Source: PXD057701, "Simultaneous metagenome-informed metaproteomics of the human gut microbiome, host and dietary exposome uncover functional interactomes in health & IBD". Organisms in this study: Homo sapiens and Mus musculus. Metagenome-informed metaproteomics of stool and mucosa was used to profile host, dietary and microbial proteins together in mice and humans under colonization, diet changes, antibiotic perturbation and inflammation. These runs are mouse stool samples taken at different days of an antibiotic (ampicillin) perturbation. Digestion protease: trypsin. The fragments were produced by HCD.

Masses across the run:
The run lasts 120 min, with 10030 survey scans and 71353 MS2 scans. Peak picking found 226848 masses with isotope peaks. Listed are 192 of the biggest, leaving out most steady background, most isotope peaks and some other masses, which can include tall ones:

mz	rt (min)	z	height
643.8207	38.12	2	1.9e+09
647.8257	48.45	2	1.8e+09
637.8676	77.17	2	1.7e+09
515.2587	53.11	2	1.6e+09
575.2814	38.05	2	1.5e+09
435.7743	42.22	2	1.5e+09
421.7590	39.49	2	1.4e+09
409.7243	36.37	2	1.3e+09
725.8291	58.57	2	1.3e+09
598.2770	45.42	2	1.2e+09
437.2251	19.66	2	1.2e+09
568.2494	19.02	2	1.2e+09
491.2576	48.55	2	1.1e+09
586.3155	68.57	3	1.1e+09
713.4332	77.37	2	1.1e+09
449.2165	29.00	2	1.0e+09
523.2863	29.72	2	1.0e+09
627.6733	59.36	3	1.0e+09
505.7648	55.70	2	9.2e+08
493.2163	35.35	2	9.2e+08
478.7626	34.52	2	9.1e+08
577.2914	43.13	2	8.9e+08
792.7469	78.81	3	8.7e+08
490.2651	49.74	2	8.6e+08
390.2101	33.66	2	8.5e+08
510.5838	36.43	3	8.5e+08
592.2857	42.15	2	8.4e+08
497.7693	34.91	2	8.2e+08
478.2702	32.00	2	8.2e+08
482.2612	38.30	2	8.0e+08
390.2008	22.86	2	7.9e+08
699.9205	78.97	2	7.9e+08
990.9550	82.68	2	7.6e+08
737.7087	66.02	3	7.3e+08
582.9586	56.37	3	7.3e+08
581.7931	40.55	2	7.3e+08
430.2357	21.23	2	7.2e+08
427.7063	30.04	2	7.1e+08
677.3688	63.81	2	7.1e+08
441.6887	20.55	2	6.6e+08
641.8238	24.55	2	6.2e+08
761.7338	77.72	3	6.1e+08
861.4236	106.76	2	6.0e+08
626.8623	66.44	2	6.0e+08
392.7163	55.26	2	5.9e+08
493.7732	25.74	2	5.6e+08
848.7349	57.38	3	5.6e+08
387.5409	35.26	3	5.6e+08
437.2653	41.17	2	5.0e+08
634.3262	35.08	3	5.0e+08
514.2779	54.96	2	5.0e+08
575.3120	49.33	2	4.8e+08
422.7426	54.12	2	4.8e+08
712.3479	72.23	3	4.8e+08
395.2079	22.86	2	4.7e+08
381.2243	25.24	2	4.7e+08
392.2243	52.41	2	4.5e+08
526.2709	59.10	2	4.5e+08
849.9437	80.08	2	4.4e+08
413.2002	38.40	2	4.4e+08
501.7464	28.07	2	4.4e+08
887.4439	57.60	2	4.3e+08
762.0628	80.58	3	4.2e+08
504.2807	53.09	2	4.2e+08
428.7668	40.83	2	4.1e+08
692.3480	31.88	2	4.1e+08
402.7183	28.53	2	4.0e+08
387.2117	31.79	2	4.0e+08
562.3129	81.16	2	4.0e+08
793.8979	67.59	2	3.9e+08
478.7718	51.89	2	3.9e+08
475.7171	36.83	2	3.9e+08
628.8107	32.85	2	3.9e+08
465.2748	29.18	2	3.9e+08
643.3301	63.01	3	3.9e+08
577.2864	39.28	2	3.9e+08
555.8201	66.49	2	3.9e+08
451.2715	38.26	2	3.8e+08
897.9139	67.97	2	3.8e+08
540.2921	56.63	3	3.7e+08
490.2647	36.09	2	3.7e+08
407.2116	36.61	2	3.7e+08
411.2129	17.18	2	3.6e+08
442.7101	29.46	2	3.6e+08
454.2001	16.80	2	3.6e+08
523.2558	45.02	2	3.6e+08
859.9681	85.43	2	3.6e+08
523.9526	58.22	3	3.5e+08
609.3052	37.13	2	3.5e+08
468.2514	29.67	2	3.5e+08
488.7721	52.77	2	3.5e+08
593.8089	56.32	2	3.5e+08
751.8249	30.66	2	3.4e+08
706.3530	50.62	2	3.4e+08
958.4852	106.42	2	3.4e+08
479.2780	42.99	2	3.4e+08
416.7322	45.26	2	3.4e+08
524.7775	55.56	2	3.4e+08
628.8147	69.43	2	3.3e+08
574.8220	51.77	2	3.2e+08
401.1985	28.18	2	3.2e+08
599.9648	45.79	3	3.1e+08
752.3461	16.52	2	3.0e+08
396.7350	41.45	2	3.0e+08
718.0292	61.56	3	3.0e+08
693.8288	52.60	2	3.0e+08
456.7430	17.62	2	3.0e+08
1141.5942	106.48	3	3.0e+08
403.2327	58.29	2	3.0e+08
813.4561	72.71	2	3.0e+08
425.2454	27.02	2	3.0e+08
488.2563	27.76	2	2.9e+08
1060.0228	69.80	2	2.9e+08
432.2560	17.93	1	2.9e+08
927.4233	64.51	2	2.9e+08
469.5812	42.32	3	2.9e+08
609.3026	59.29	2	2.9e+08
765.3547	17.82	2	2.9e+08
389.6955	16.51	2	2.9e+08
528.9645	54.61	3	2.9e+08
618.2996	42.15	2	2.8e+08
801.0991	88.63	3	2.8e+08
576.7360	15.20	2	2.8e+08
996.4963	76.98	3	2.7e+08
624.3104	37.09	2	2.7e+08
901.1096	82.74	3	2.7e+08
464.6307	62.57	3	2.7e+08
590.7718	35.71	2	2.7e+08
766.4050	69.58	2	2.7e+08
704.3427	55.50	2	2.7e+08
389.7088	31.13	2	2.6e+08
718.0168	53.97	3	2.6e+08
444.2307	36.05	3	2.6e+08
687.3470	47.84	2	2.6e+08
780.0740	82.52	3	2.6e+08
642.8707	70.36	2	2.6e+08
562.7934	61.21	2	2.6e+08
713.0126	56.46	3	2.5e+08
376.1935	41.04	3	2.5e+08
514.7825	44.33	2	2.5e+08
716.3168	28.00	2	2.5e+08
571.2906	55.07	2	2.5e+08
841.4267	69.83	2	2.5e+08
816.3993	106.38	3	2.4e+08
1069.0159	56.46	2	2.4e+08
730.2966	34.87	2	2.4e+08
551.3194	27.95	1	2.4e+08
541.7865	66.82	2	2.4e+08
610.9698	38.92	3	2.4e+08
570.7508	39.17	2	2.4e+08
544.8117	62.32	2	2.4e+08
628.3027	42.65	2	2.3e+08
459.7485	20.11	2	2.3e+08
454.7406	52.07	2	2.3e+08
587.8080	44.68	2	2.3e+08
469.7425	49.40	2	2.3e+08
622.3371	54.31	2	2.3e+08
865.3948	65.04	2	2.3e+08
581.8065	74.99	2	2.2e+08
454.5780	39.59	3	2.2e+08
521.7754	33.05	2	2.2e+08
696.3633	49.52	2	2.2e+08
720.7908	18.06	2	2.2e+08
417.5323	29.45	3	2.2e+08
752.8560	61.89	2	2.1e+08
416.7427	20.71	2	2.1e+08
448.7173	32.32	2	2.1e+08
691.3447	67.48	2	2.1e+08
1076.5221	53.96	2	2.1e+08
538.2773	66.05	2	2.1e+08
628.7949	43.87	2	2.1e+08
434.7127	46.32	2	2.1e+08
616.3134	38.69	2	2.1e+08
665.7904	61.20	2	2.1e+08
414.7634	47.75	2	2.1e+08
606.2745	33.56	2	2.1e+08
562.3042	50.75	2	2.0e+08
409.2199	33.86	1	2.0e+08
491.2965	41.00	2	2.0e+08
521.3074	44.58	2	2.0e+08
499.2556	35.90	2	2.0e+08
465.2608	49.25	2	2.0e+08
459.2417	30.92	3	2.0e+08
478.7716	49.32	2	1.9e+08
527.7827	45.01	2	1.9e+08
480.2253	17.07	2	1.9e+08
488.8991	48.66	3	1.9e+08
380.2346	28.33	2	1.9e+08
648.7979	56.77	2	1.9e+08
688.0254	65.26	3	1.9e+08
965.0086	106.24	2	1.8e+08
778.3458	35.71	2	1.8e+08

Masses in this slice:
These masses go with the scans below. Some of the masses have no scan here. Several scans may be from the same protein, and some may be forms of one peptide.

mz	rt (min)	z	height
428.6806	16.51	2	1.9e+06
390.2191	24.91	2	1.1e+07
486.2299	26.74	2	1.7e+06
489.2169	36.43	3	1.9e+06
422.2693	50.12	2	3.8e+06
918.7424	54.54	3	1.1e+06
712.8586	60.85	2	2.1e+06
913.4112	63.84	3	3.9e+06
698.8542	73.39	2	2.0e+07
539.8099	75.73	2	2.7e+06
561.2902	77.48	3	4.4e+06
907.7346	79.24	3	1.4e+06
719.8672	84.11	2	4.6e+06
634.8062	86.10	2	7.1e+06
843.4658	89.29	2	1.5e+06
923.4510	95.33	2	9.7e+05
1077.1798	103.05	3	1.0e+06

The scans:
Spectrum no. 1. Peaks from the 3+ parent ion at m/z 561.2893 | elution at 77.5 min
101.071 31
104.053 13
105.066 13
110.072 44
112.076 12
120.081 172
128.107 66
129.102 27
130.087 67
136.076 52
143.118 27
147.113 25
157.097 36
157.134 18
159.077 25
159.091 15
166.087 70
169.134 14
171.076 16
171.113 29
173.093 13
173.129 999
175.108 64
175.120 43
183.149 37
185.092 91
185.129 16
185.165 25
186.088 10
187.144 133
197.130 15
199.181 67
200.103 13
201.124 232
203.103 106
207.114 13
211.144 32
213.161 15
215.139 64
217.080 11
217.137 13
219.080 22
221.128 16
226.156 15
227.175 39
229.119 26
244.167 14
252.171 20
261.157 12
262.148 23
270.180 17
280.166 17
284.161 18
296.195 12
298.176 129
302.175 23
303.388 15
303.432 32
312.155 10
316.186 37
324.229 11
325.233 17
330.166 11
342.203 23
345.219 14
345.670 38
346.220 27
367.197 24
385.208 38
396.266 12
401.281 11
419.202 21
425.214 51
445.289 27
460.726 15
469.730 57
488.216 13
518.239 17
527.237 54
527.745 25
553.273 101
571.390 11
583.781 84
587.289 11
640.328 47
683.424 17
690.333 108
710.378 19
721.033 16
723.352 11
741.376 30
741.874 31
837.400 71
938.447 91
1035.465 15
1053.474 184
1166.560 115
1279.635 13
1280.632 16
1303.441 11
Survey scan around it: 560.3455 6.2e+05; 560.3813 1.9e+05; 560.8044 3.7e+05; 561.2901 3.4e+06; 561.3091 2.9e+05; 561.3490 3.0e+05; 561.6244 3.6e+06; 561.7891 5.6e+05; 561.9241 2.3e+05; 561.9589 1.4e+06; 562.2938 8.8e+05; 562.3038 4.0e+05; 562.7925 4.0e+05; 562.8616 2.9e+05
Putative peptide: SITTIIDTFHQYSR - 0.99
Protein: Protein S100-A9 (S100a9, P31725, Mus musculus)
Explained peaks: 173.129 a2; 201.124 b2; 1053.474 y8; 120.081 imm(F); 187.144 internal IT-CO; 298.176 internal ITT-H2O; 1166.560 y9; 690.333 y5; 203.103 internal TT; 553.273 y4; 938.447 y7; 185.092 internal TT-H2O; 583.781 y9^2; 837.400 y6; 199.181 internal II-CO; 175.108 internal TT-CO; 215.139 internal IT; 469.730 y7^2; 527.237 y8^2; 136.076 imm(Y); 425.214 y3; 640.328 y10^2; 110.072 imm(H); 175.120 y1; 227.175 internal II; 345.670 y5^2; 385.208 b4-H2O; 316.186 internal ITT; 741.874 y12^2+i; 101.071 imm(Q); 741.376 y12^2; 229.119 internal ID; 262.148 y2; 302.175 b3; 342.203 internal IID; 419.202 y6^2; 284.161 b3-H2O; 518.239 y8-H2O^2; 1280.632 y10+i; 460.726 y7-H2O^2; 1035.465 y8-H2O; 197.130 internal IT-H2O; 1279.635 y10; 330.166 internal IDT; 217.080 internal DT; 312.155 internal IDT-H2O

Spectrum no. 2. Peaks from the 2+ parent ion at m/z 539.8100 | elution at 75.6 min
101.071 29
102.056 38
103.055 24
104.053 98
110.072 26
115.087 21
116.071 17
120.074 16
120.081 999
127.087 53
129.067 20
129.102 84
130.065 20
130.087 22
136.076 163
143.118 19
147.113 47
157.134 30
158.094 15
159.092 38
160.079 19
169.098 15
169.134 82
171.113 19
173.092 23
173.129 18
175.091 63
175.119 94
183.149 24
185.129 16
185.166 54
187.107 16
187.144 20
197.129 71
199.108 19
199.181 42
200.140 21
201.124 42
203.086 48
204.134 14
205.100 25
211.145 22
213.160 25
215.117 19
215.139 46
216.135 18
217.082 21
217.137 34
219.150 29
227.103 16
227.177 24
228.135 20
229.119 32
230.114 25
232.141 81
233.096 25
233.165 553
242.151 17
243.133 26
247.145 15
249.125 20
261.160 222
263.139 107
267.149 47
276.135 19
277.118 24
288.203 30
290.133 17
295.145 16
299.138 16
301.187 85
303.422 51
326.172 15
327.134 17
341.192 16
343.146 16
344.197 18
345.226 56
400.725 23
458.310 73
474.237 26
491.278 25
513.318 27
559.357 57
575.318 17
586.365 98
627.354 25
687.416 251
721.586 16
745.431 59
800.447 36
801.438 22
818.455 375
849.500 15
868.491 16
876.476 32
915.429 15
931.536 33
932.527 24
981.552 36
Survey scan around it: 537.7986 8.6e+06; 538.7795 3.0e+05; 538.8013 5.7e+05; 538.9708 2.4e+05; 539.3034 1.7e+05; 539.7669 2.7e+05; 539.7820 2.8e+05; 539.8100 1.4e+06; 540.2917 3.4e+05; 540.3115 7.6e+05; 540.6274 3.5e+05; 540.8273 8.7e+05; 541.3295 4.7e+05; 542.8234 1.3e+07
Putative peptide: FLMTQLIGR - 0.99
Protein: Vomeronasal secretory protein 1 (Lcn3, Q62471, Mus musculus)
Explained peaks: 120.081 imm(F); 233.165 a2; 818.455 y7; 687.416 y6; 261.160 b2; 586.365 y5; 104.053 imm(M); 175.119 y1; 232.141 y2; 458.310 y4; 345.226 y3; 199.181 internal LI-CO; 800.447 y7-H2O; 931.536 y8; 101.071 imm(Q); 474.237 internal LMTQ; 233.096 internal MT; 230.114 internal TQ; 205.100 internal MT-CO; 227.177 internal LI; 400.725 y7-H2O^2; 801.438 y7-NH3; 143.118 internal IG-CO; 215.117 y2-NH3; 171.113 internal IG; 242.151 internal QL; 158.094 y1-NH3

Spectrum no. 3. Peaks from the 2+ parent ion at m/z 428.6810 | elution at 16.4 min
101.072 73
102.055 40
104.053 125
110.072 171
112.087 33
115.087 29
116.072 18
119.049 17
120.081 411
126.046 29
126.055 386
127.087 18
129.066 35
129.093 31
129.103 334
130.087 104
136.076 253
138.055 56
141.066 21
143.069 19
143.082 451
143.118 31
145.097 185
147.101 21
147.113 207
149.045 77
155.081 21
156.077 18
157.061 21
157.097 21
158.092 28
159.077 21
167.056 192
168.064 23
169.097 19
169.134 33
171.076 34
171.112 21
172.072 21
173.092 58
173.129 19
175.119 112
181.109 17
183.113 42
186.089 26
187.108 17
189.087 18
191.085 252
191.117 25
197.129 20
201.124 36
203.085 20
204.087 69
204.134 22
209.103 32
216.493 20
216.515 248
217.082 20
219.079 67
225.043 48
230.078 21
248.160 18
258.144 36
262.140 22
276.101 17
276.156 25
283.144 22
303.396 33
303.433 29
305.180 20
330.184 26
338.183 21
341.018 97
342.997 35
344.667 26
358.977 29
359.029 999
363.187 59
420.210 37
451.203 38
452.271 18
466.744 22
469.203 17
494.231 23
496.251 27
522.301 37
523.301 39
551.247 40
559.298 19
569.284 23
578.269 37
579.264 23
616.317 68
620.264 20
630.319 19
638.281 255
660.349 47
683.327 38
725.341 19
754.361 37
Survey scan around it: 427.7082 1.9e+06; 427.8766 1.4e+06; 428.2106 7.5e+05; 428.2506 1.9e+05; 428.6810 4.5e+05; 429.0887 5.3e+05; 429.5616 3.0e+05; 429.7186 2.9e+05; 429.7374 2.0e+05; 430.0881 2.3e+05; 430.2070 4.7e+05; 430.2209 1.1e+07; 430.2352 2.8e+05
Putative peptide: unknown

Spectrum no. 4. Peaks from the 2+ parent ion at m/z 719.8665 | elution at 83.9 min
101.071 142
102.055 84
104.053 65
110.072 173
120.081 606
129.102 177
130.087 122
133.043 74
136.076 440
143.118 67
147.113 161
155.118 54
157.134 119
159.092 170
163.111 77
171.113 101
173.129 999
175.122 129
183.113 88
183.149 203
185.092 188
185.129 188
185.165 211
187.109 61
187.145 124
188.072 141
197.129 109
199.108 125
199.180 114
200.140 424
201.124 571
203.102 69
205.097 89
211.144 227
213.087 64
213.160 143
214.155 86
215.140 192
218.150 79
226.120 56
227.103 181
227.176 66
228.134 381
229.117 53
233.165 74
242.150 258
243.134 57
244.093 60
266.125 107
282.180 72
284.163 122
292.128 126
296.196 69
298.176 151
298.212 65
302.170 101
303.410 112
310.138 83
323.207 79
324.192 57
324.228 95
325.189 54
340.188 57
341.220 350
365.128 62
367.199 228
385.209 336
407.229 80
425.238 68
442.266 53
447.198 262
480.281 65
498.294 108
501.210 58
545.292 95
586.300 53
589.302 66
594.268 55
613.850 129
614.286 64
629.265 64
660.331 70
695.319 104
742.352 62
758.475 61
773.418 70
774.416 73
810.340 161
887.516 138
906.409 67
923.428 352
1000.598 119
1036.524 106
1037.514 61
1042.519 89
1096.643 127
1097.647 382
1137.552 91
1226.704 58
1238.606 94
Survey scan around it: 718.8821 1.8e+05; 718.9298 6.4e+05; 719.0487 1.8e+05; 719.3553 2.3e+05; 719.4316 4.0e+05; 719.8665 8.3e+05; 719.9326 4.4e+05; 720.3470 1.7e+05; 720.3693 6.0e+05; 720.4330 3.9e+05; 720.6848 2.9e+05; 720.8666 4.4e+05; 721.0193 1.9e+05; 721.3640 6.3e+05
Compared with scan 1, this peptide measures about 243.13 Da lighter. Recurring here: that scan's b2 and b3. Shifted by that mass: scan 1's y4 to 310.138 (y2 here), y5 to 447.198 (y3 here), y6 to 594.268 (y4 here), y7 to 695.319 (y5 here), y8 to 810.340 (y6 here).
Putative peptide: SITTIIDTFHQY - 0.99
Protein: Protein S100-A9 (S100a9, P31725, Mus musculus)
Explained peaks: 173.129 a2; 120.081 imm(F); 201.124 b2; 136.076 imm(Y); 923.428 y7; 385.209 b4-H2O; 447.198 y3; 110.072 imm(H); 810.340 y6; 101.071 imm(Q); 292.128 y2-H2O; 284.163 b3-H2O; 498.294 b5-H2O; 1036.524 y8; 695.319 y5; 302.170 b3; 1238.606 y10; 1137.552 y9; 183.113 b2-H2O; 310.138 y2; 906.409 y7-NH3; 501.210 internal DTFH; 594.268 y4

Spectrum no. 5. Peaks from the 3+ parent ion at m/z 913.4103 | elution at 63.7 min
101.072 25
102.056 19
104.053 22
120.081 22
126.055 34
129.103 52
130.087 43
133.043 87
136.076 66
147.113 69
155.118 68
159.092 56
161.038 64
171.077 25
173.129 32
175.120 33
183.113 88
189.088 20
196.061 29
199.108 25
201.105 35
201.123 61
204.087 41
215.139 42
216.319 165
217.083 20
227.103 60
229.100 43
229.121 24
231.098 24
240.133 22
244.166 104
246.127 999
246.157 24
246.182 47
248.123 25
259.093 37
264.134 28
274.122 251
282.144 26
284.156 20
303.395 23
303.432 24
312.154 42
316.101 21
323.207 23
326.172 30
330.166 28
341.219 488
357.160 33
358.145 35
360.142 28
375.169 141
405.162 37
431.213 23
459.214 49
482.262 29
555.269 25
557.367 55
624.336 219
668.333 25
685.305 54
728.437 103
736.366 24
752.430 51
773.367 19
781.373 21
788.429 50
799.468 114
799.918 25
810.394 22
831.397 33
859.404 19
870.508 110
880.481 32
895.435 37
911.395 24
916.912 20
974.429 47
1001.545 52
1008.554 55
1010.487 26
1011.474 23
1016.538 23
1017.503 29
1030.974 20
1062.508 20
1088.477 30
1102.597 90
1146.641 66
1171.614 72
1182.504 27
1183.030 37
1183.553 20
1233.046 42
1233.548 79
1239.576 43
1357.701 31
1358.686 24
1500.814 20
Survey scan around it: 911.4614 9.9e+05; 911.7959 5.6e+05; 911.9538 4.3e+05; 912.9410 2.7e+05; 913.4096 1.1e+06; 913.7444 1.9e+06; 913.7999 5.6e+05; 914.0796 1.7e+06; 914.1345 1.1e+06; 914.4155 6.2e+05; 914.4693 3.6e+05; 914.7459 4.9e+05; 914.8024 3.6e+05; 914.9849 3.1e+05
Putative peptide: C(cam)ITSTDIDDDMNWYQQKPGEPPK - 0.99
Protein: Immunoglobulin kappa variable 17-121 (Igkv17-121, A0A0G2JFA8, Mus musculus)
Explained peaks: 246.127 a2; 341.219 y3; 274.122 b2; 624.336 y6; 375.169 b3; 244.166 y2; 133.043 a1; 1233.548 y21^2+i; 1171.614 y10; 147.113 y1; 136.076 imm(Y); 227.103 internal EP; 159.092 imm(W); 1008.554 y9; 129.103 y1-H2O; 752.430 y7; 974.429 y16^2; 130.087 y1-NH3; 215.139 internal IT; 312.154 internal TDI-H2O; 1233.046 y21^2; 405.162 internal TSTD; 357.160 b3-H2O; 880.481 y8; 1357.701 y11; 1088.477 y18^2; 330.166 internal TDI; 199.108 internal EP-CO; 101.072 imm(Q); 171.077 internal TS-H2O; 736.366 y12^2; 323.207 y3-H2O; 104.053 imm(M); 217.083 internal TD; 1030.974 y17^2; 189.088 internal TS; 916.912 y15^2; 859.404 y14^2; 102.056 imm(E)

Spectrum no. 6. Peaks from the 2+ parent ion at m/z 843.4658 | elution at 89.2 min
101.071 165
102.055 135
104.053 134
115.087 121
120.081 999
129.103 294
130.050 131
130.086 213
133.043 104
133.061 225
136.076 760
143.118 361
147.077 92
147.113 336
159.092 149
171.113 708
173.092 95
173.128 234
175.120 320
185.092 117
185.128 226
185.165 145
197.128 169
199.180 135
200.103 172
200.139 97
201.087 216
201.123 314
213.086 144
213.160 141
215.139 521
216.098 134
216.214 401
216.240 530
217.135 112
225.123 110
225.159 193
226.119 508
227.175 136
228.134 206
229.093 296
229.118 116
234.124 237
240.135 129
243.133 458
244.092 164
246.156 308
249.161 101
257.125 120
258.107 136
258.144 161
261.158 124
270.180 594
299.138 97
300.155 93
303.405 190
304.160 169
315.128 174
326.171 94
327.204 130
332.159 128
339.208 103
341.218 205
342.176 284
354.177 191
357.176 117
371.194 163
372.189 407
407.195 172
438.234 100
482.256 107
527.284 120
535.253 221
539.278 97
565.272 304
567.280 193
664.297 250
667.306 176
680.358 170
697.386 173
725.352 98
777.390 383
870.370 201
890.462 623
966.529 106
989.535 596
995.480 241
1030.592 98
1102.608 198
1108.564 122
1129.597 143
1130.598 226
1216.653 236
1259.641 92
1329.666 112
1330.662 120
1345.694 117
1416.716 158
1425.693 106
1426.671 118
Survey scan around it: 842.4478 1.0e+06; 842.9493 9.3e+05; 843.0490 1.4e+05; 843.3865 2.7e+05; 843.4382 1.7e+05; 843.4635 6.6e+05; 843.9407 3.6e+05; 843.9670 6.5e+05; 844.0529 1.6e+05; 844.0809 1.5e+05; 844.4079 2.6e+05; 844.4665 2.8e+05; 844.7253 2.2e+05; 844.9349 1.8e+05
Putative peptide: GLVAENLVILEQMEK - 0.99
Protein: Vomeronasal secretory protein 1 (Lcn3, Q62471, Mus musculus)
Explained peaks: 171.113 b2; 890.462 y7; 989.535 y8; 270.180 b3; 777.390 y6; 143.118 a2; 147.113 y1; 129.103 y1-H2O; 664.297 y5; 1216.653 y10; 535.253 y4; 130.086 y1-NH3; 341.218 b4; 1102.608 y9; 567.280 b6-NH3; 315.128 internal AEN; 697.386 b7; 407.195 y3; 680.358 b7-NH3; 101.071 imm(Q); 371.194 internal LEQ; 258.144 y2-H2O; 1416.716 y12; 102.055 imm(E); 104.053 imm(M); 327.204 internal NLV; 357.176 internal ENL; 1345.694 y11; 300.155 internal VAE

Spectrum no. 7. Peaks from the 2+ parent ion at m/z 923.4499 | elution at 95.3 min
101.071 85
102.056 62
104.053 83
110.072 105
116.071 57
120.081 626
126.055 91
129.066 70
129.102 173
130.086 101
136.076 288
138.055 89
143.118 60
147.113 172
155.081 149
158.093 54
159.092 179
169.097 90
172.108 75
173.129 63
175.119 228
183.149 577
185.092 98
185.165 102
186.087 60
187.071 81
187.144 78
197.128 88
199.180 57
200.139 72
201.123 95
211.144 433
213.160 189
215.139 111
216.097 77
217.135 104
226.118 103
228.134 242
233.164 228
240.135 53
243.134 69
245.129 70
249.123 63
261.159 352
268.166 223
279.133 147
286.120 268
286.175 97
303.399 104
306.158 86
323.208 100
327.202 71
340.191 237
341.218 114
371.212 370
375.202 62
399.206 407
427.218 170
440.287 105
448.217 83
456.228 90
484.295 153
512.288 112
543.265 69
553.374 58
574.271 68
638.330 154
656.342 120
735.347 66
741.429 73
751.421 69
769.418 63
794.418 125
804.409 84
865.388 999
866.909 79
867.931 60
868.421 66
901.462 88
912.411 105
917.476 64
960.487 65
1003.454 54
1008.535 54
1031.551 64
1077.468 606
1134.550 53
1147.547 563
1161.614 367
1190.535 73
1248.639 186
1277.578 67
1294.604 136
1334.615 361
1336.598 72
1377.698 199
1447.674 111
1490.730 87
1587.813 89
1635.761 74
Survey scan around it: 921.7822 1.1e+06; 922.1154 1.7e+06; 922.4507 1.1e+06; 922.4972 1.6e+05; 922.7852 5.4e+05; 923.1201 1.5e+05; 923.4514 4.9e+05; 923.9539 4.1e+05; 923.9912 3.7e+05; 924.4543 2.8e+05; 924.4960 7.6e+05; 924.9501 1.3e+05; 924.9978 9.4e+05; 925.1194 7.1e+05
Putative peptide: LPGMIGSLPDPFGEEMR - 0.99
Protein: Acid ceramidase (Asah1, Q9WV54, Mus musculus)
Explained peaks: 865.388 y7; 120.081 imm(F); 1077.468 y9; 183.149 a2; 211.144 b2; 399.206 b4; 371.212 a4; 1334.615 y12; 286.120 internal PGM; 175.119 y1; 268.166 b3; 638.330 b7-H2O; 484.295 a5; 656.342 b7; 512.288 b5; 1447.674 y13; 456.228 internal PGMIG; 306.158 y2; 104.053 imm(M); 866.909 y16^2; 1635.761 y15; 1190.535 y10; 741.429 a8; 751.421 b8-H2O; 1277.578 y11; 769.418 b8; 102.056 imm(E); 158.093 y1-NH3

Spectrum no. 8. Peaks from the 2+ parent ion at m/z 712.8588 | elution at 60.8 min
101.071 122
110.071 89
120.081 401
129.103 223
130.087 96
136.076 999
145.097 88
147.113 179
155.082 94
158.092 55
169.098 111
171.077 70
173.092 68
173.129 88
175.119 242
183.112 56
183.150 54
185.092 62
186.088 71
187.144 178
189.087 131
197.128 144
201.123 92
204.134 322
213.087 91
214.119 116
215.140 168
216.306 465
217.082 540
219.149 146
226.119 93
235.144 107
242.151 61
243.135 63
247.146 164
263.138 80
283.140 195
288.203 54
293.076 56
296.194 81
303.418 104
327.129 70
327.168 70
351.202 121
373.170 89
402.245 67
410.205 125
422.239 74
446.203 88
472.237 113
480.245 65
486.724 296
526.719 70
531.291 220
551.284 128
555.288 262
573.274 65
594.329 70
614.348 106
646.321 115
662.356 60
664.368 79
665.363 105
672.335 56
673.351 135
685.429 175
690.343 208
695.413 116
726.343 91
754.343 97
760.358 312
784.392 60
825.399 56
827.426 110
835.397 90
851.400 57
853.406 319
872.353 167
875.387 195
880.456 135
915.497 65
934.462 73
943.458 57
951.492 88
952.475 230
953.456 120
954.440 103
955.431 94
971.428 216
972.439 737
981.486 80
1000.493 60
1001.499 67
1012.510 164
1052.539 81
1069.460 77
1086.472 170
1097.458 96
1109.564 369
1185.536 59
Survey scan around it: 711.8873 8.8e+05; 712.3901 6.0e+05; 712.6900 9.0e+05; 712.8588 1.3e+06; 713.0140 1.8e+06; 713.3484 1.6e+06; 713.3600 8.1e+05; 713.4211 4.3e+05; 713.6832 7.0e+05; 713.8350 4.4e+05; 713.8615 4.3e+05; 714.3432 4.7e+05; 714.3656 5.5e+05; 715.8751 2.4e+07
Putative peptide: TDVPGQYLAFEGK - 0.98
Protein: Vomeronasal secretory protein 1 (Lcn3, Q62471, Mus musculus)
Explained peaks: 136.076 imm(Y); 217.082 b2; 120.081 imm(F); 1109.564 y10; 204.134 y2; 555.288 y10^2; 129.103 y1-H2O; 283.140 internal PGQ; 147.113 y1; 1012.510 y9; 189.087 a2; 551.284 y5; 101.071 imm(Q); 827.426 y7; 130.087 y1-NH3; 446.203 internal PGQY; 664.368 y6; 480.245 y4
Probable co-eluting peptide: VPAGTTYYVVNPDNDENLR (3+, m/z 713.01): 175.119 y1; 197.128 b2; 288.203 y2; 402.245 y3; 531.291 y4; 690.343 b7; 760.358 y6; 853.406 b8; 875.387 y7; 952.475 b9; 972.439 y8

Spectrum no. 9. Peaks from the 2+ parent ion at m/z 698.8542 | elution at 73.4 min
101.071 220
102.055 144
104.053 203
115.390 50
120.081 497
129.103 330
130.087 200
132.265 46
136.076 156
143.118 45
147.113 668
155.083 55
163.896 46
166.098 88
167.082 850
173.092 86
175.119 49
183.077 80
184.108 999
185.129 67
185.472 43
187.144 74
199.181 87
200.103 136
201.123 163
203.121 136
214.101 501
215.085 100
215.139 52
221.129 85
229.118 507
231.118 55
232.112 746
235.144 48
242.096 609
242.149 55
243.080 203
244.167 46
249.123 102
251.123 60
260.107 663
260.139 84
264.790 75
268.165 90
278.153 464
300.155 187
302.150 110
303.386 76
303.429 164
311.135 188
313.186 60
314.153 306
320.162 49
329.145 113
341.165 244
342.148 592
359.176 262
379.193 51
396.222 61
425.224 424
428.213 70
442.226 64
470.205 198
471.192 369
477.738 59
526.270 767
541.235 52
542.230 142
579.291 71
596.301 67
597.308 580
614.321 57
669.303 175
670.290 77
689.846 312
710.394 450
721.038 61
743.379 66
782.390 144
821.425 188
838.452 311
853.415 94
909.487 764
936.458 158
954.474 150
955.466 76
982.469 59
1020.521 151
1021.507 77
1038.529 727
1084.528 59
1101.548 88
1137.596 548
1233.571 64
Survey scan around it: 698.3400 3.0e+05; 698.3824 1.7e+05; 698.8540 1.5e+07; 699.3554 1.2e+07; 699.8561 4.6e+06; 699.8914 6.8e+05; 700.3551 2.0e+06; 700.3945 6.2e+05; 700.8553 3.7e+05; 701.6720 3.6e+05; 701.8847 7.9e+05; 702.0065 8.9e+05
Putative peptide: QMVEAQLATFMK - 0.99
Protein: Protein S100-A9 (S100a9, P31725, Mus musculus)
Explained peaks: 526.270 y4; 909.487 y8; 232.112 a2; 1038.529 y9; 147.113 y1; 260.107 b2; 242.096 b2-H2O; 342.148 b3-NH3; 597.308 y5; 1137.596 y10; 229.118 internal VE; 120.081 imm(F); 278.153 y2; 710.394 y6; 425.224 y3; 471.192 b4-NH3; 129.103 y1-H2O; 689.846 precursor-H2O^2; 838.452 y7; 359.176 b3; 341.165 b3-H2O; 101.071 a1; 243.080 b2-NH3; 104.053 imm(M); 130.087 y1-NH3; 470.205 b4-H2O; 311.135 internal EAQ-H2O; 821.425 y7-NH3; 300.155 internal VEA; 669.303 b6-H2O; 201.123 internal VE-CO; 1020.521 y9-H2O; 954.474 b9-H2O; 782.390 b7-H2O; 102.055 imm(E); 542.230 b5-NH3; 200.103 internal AQ; 203.121 internal MV-CO; 329.145 internal EAQ; 302.150 internal ATF-H2O; 249.123 internal TF; 1101.548 b10-H2O; 173.092 internal AT; 221.129 internal TF-CO; 670.290 b6-NH3; 1021.507 y9-NH3; 955.466 b9-NH3; 579.291 y5-H2O; 428.213 internal VEAQ; 185.129 internal LA; 1233.571 b11-NH3; 313.186 internal AQL; 242.149 internal QL; 155.083 internal AT-H2O; 231.118 internal MV; 320.162 internal ATF

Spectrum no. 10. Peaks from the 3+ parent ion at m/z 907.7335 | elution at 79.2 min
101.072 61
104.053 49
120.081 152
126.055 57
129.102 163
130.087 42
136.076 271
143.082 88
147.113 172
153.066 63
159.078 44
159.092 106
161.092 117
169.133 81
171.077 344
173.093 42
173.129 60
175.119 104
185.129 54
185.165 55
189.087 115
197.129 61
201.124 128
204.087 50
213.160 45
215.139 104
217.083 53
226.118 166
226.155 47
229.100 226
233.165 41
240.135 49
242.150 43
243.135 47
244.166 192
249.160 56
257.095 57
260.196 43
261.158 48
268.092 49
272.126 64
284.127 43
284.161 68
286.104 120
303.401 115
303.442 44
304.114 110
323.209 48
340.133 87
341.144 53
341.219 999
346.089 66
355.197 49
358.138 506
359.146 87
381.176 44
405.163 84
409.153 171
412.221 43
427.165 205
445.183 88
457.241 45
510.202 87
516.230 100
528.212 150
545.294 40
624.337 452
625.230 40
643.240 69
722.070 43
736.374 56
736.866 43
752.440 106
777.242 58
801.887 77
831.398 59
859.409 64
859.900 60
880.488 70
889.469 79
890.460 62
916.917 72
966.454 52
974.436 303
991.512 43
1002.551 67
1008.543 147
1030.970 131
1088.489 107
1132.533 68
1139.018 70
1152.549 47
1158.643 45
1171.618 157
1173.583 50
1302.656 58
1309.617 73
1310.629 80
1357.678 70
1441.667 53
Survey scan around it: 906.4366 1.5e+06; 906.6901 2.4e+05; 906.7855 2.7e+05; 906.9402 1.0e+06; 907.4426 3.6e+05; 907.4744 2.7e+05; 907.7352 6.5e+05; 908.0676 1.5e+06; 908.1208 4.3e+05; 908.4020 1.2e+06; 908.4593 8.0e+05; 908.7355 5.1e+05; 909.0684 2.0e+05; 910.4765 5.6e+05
Relative to scan 5, the neutral mass is about 17.03 Da lighter. Recurring here: that scan's y10, y11, y12^2, y14^2, y15^2, y16^2, y17^2 and y18^2. Shifted by that mass: that scan's b2 to 257.095, b3 to 358.138.
Putative peptide: C(pyrocam)ITSTDIDDDMNWYQQKPGEPPK - 0.75
Protein: Immunoglobulin kappa variable 17-121 (Igkv17-121, A0A0G2JFA8, Mus musculus), if the peptide is right
Explained peaks: 341.219 y3; 358.138 b3; 624.337 y6; 171.077 internal TS-H2O; 974.436 y16^2; 136.076 imm(Y); 229.100 a2; 427.165 b4-H2O; 244.166 y2; 147.113 y1; 129.102 y1-H2O; 1171.618 y10; 528.212 b5-H2O; 1008.543 y9; 1030.970 y17^2; 286.104 internal STD-H2O; 161.092 internal TS-CO; 189.087 internal TS; 304.114 internal STD; 1088.489 y18^2; 752.440 y7; 159.092 imm(W); 215.139 internal IT; 445.183 b4; 340.133 b3-H2O; 405.163 internal TSTD; 801.887 y13^2; 916.917 y15^2; 880.488 y8; 1139.018 y19^2; 1357.678 y11; 643.240 b6-H2O; 346.089 internal DDD; 859.409 y14^2; 197.129 internal IT-H2O; 101.072 imm(Q); 257.095 b2; 736.374 y12^2; 217.083 internal TD; 104.053 imm(M); 323.209 y3-H2O; 226.155 y2-H2O; 381.176 internal PGEP; 412.221 internal KPGE; 284.127 internal PGE; 991.512 y9-NH3; 130.087 y1-NH3

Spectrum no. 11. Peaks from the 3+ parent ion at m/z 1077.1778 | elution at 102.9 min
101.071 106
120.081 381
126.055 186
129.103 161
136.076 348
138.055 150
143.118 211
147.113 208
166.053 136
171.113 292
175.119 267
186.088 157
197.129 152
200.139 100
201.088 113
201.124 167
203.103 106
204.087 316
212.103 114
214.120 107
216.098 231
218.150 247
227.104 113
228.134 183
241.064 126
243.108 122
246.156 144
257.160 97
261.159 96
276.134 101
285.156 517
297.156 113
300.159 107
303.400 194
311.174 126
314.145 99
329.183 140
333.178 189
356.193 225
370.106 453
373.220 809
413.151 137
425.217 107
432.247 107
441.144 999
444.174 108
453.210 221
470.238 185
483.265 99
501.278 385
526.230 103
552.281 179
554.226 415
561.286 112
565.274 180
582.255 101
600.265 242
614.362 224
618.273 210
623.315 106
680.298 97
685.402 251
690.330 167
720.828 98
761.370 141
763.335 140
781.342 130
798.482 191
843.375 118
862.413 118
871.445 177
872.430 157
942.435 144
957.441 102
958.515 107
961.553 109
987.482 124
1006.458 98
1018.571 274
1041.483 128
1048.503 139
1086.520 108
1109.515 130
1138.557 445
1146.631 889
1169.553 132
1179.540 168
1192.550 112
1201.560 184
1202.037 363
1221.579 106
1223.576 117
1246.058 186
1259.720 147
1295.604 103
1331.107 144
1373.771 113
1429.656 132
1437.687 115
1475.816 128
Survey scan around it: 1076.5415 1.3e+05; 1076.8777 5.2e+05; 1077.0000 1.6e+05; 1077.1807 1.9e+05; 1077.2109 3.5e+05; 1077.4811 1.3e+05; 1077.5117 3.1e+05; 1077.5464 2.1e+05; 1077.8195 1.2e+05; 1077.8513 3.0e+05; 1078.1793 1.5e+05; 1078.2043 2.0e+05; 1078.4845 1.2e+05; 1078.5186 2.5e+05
Putative peptide: no confident match

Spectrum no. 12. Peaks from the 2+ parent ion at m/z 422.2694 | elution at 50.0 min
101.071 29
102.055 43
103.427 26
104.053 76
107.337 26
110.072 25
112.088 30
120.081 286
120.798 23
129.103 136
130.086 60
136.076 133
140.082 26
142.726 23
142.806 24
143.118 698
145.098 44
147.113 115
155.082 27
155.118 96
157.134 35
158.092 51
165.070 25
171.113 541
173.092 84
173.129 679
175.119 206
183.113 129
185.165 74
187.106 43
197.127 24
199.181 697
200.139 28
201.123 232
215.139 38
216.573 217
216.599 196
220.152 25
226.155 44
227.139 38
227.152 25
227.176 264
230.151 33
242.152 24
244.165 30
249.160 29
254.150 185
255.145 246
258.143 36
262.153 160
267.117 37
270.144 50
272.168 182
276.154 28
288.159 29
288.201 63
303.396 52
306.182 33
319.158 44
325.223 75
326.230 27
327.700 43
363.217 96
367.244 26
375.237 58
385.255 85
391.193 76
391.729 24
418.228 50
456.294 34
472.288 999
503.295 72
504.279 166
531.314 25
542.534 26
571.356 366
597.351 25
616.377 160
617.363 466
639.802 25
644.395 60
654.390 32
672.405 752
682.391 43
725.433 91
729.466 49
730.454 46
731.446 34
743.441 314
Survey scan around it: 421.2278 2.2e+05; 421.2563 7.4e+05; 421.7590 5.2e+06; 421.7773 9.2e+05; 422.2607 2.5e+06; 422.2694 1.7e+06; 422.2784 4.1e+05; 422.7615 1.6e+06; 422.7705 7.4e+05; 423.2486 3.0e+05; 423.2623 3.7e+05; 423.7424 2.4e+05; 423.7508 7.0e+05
Putative peptide: no reliable match

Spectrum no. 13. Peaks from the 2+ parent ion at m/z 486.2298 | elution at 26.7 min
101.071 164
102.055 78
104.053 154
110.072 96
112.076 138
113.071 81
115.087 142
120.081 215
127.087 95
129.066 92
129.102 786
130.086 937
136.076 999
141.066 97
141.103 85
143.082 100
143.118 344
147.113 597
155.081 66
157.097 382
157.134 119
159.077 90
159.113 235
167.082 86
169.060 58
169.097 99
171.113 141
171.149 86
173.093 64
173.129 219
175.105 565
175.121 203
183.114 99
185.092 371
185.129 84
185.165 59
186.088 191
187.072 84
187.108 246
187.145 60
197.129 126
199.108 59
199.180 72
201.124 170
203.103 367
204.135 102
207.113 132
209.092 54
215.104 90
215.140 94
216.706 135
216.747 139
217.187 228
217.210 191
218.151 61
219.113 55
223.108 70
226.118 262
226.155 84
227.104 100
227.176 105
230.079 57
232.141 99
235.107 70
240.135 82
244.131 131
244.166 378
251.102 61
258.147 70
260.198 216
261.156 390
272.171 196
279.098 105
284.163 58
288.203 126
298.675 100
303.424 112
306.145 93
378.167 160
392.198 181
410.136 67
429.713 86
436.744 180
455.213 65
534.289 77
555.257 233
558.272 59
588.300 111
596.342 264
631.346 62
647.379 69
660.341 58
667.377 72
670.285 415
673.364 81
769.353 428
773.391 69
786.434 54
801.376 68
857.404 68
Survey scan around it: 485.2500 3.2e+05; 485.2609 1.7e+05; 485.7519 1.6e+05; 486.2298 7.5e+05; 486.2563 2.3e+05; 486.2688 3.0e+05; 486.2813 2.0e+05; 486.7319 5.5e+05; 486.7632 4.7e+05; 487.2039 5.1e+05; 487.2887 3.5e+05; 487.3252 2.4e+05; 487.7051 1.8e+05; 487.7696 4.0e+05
Putative peptide: TTDVM(ox)FGGK - 0.45 / TTVDM(ox)FGGK - 0.20
The order of two neighbouring residues is in doubt.
Protein: S-adenosylhomocysteine hydrolase-like protein 1 (Ahcyl1, Q80SW1, Mus musculus), if the peptide is right
Explained peaks, taking the likeliest candidate: 130.086 y1-NH3; 129.102 y1-H2O; 147.113 y1; 175.105 a2; 769.353 y7; 261.156 y3; 185.092 b2-H2O; 203.103 b2; 187.108 y2-NH3; 555.257 y5; 120.081 imm(F); 104.053 imm(M); 244.131 y3-NH3; 204.135 y2

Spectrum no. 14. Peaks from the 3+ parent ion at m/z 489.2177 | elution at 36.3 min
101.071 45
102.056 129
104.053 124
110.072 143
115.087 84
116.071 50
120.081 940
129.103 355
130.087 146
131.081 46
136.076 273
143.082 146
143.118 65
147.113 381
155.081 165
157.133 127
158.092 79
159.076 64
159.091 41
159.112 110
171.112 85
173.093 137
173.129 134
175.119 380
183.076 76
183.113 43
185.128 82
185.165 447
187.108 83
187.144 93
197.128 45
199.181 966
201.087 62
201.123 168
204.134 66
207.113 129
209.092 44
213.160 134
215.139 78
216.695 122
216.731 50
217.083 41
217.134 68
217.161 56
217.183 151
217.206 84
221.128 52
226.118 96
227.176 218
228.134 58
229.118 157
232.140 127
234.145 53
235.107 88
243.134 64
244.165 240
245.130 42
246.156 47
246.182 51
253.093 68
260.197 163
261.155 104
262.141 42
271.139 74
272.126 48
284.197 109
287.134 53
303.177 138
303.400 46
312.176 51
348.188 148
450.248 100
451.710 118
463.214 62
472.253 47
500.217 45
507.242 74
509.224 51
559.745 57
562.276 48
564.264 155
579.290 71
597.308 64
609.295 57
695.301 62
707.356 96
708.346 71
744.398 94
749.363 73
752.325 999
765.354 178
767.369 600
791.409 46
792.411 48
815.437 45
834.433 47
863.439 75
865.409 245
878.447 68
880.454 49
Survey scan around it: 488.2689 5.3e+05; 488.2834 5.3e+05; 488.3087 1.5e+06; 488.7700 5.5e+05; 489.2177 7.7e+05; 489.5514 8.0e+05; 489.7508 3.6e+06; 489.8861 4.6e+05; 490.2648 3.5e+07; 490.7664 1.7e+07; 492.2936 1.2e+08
Putative peptide: EAFTDHGEEFAGR - 0.99
Protein: unspecific monooxygenase (Cyp2c65, Q148B1, Mus musculus)
Explained peaks: 120.081 imm(F); 175.119 y1; 765.354 y7; 110.072 imm(H); 303.177 y3; 173.093 a2; 102.056 a1; 232.140 y2; 451.710 y8^2; 450.248 y4; 158.092 y1-NH3; 183.076 b2-H2O; 579.290 y5; 201.087 b2; 559.745 y10^2; 509.224 y9^2; 500.217 y9-H2O^2

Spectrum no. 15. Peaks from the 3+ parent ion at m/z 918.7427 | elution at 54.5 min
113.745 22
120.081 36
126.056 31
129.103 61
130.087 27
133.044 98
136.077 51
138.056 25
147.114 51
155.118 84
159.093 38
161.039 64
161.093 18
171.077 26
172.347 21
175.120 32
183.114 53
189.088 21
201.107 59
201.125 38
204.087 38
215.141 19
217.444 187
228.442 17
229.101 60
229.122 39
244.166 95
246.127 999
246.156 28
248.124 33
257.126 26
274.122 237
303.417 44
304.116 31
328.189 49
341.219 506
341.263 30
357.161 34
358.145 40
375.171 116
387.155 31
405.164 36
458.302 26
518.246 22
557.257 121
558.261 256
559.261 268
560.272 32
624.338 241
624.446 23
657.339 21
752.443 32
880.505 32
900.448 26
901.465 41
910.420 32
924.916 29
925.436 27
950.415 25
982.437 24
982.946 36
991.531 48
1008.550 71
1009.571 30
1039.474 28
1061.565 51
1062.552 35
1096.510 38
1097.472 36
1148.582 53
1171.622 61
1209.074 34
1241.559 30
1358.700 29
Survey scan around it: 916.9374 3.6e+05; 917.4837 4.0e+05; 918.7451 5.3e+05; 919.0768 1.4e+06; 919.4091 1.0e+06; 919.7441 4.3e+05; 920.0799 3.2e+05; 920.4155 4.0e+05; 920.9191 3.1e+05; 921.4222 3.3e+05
Relative to scan 5, this peptide measures about 16.00 Da heavier. Recurring here: that scan's b3, y1, y2, y3, y6, y7, y9 and y10. Moved by the same mass, divided by the ion's charge: scan 5's y15^2 to 924.916, y16^2 to 982.437.
Putative peptide: C(cam)ITSTDIDDDM(ox)NWYQQKPGEPPK - 0.98
Protein: Immunoglobulin kappa variable 17-121 (Igkv17-121, A0A0G2JFA8, Mus musculus)
Explained peaks: 246.127 a2; 341.219 y3; 624.338 y6; 274.122 b2; 375.171 b3; 133.044 a1; 244.166 y2; 1008.550 y9; 129.103 y1-H2O; 1171.622 y10; 136.077 imm(Y); 147.114 y1; 991.531 y9-NH3; 159.093 imm(W); 982.946 y16^2+i; 405.164 internal TSTD; 357.161 b3-H2O; 752.443 y7; 304.116 internal STD; 924.916 y15^2; 130.087 y1-NH3; 257.126 internal QQ; 171.077 internal TS-H2O; 982.437 y16^2; 189.088 internal TS; 215.141 internal IT; 161.093 internal TS-CO

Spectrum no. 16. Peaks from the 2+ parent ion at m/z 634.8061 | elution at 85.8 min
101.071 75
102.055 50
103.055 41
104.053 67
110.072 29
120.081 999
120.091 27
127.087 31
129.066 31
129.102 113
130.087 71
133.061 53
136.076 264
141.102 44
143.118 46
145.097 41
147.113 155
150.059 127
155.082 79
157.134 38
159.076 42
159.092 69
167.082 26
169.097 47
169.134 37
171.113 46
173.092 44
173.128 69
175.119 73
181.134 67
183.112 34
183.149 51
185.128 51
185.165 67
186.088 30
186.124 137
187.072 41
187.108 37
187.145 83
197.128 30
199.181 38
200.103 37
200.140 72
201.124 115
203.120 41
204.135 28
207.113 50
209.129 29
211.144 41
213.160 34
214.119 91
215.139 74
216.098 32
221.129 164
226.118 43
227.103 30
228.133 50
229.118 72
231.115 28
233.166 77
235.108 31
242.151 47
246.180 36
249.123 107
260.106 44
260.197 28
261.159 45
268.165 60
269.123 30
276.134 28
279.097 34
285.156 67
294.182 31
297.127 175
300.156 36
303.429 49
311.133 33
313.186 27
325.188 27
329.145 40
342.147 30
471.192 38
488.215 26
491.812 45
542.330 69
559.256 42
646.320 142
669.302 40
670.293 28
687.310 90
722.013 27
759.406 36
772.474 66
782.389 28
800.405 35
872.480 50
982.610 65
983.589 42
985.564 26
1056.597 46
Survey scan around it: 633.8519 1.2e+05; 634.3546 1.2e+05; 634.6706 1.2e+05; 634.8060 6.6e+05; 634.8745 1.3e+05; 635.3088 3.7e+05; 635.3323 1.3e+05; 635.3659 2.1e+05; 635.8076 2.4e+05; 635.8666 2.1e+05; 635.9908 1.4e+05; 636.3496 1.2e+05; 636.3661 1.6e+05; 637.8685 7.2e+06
Against scan 9, the neutral mass is about 128.10 Da lighter. Recurring here: scan 9's b2. Shifted by that mass: scan 9's y2 to 150.059 (y1 here), y3 to 297.127 (y2 here).
Putative peptide: QMVEAQLATFM - 0.90
Protein: Protein S100-A9 (S100a9, P31725, Mus musculus)
Explained peaks: 120.081 imm(F); 297.127 y2; 150.059 y1; 687.310 b6; 101.071 a1; 104.053 imm(M); 102.055 imm(E); 260.106 b2; 559.256 b5; 329.145 internal EAQ; 669.302 b6-H2O; 471.192 b4-NH3; 300.156 internal VEA; 800.405 b7; 311.133 internal EAQ-H2O; 342.147 b3-NH3; 670.293 b6-NH3; 782.389 b7-H2O; 313.186 internal AQL; 488.215 b4

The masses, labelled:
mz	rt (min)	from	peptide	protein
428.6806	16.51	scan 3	not assigned	-
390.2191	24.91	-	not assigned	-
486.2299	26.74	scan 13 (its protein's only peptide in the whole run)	TTDVM(ox)FGGK (only a guess)	Ahcyl1, if the peptide is right (rests on one peptide)
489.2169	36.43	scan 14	EAFTDHGEEFAGR	Cyp2c65
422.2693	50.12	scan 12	not assigned	-
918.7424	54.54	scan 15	C(cam)ITSTDIDDDM(ox)NWYQQKPGEPPK	Igkv17-121
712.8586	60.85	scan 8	TDVPGQYLAFEGK	Lcn3
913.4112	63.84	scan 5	C(cam)ITSTDIDDDMNWYQQKPGEPPK	Igkv17-121
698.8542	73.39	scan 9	QMVEAQLATFMK	S100a9
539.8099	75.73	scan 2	FLMTQLIGR	Lcn3
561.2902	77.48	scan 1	SITTIIDTFHQYSR	S100a9
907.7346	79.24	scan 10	C(pyrocam)ITSTDIDDDMNWYQQKPGEPPK (uncertain)	Igkv17-121, if the peptide is right
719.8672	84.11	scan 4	SITTIIDTFHQY	S100a9
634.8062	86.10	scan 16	QMVEAQLATFM	S100a9
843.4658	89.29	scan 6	GLVAENLVILEQMEK	Lcn3
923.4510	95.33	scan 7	LPGMIGSLPDPFGEEMR	Asah1
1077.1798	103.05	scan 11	not assigned	-

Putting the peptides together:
- Scans 1, 4, 9 and 16: 4 peptides of Protein S100-A9 (S100a9, P31725, Mus musculus). These scans cover residues 12-25 and 40-51 of its 113 residues.
- Scans 2, 6 and 8: 3 peptides of Vomeronasal secretory protein 1 (Lcn3, Q62471, Mus musculus). These scans cover residues 86-98, 125-133 and 153-167 of its 182 residues.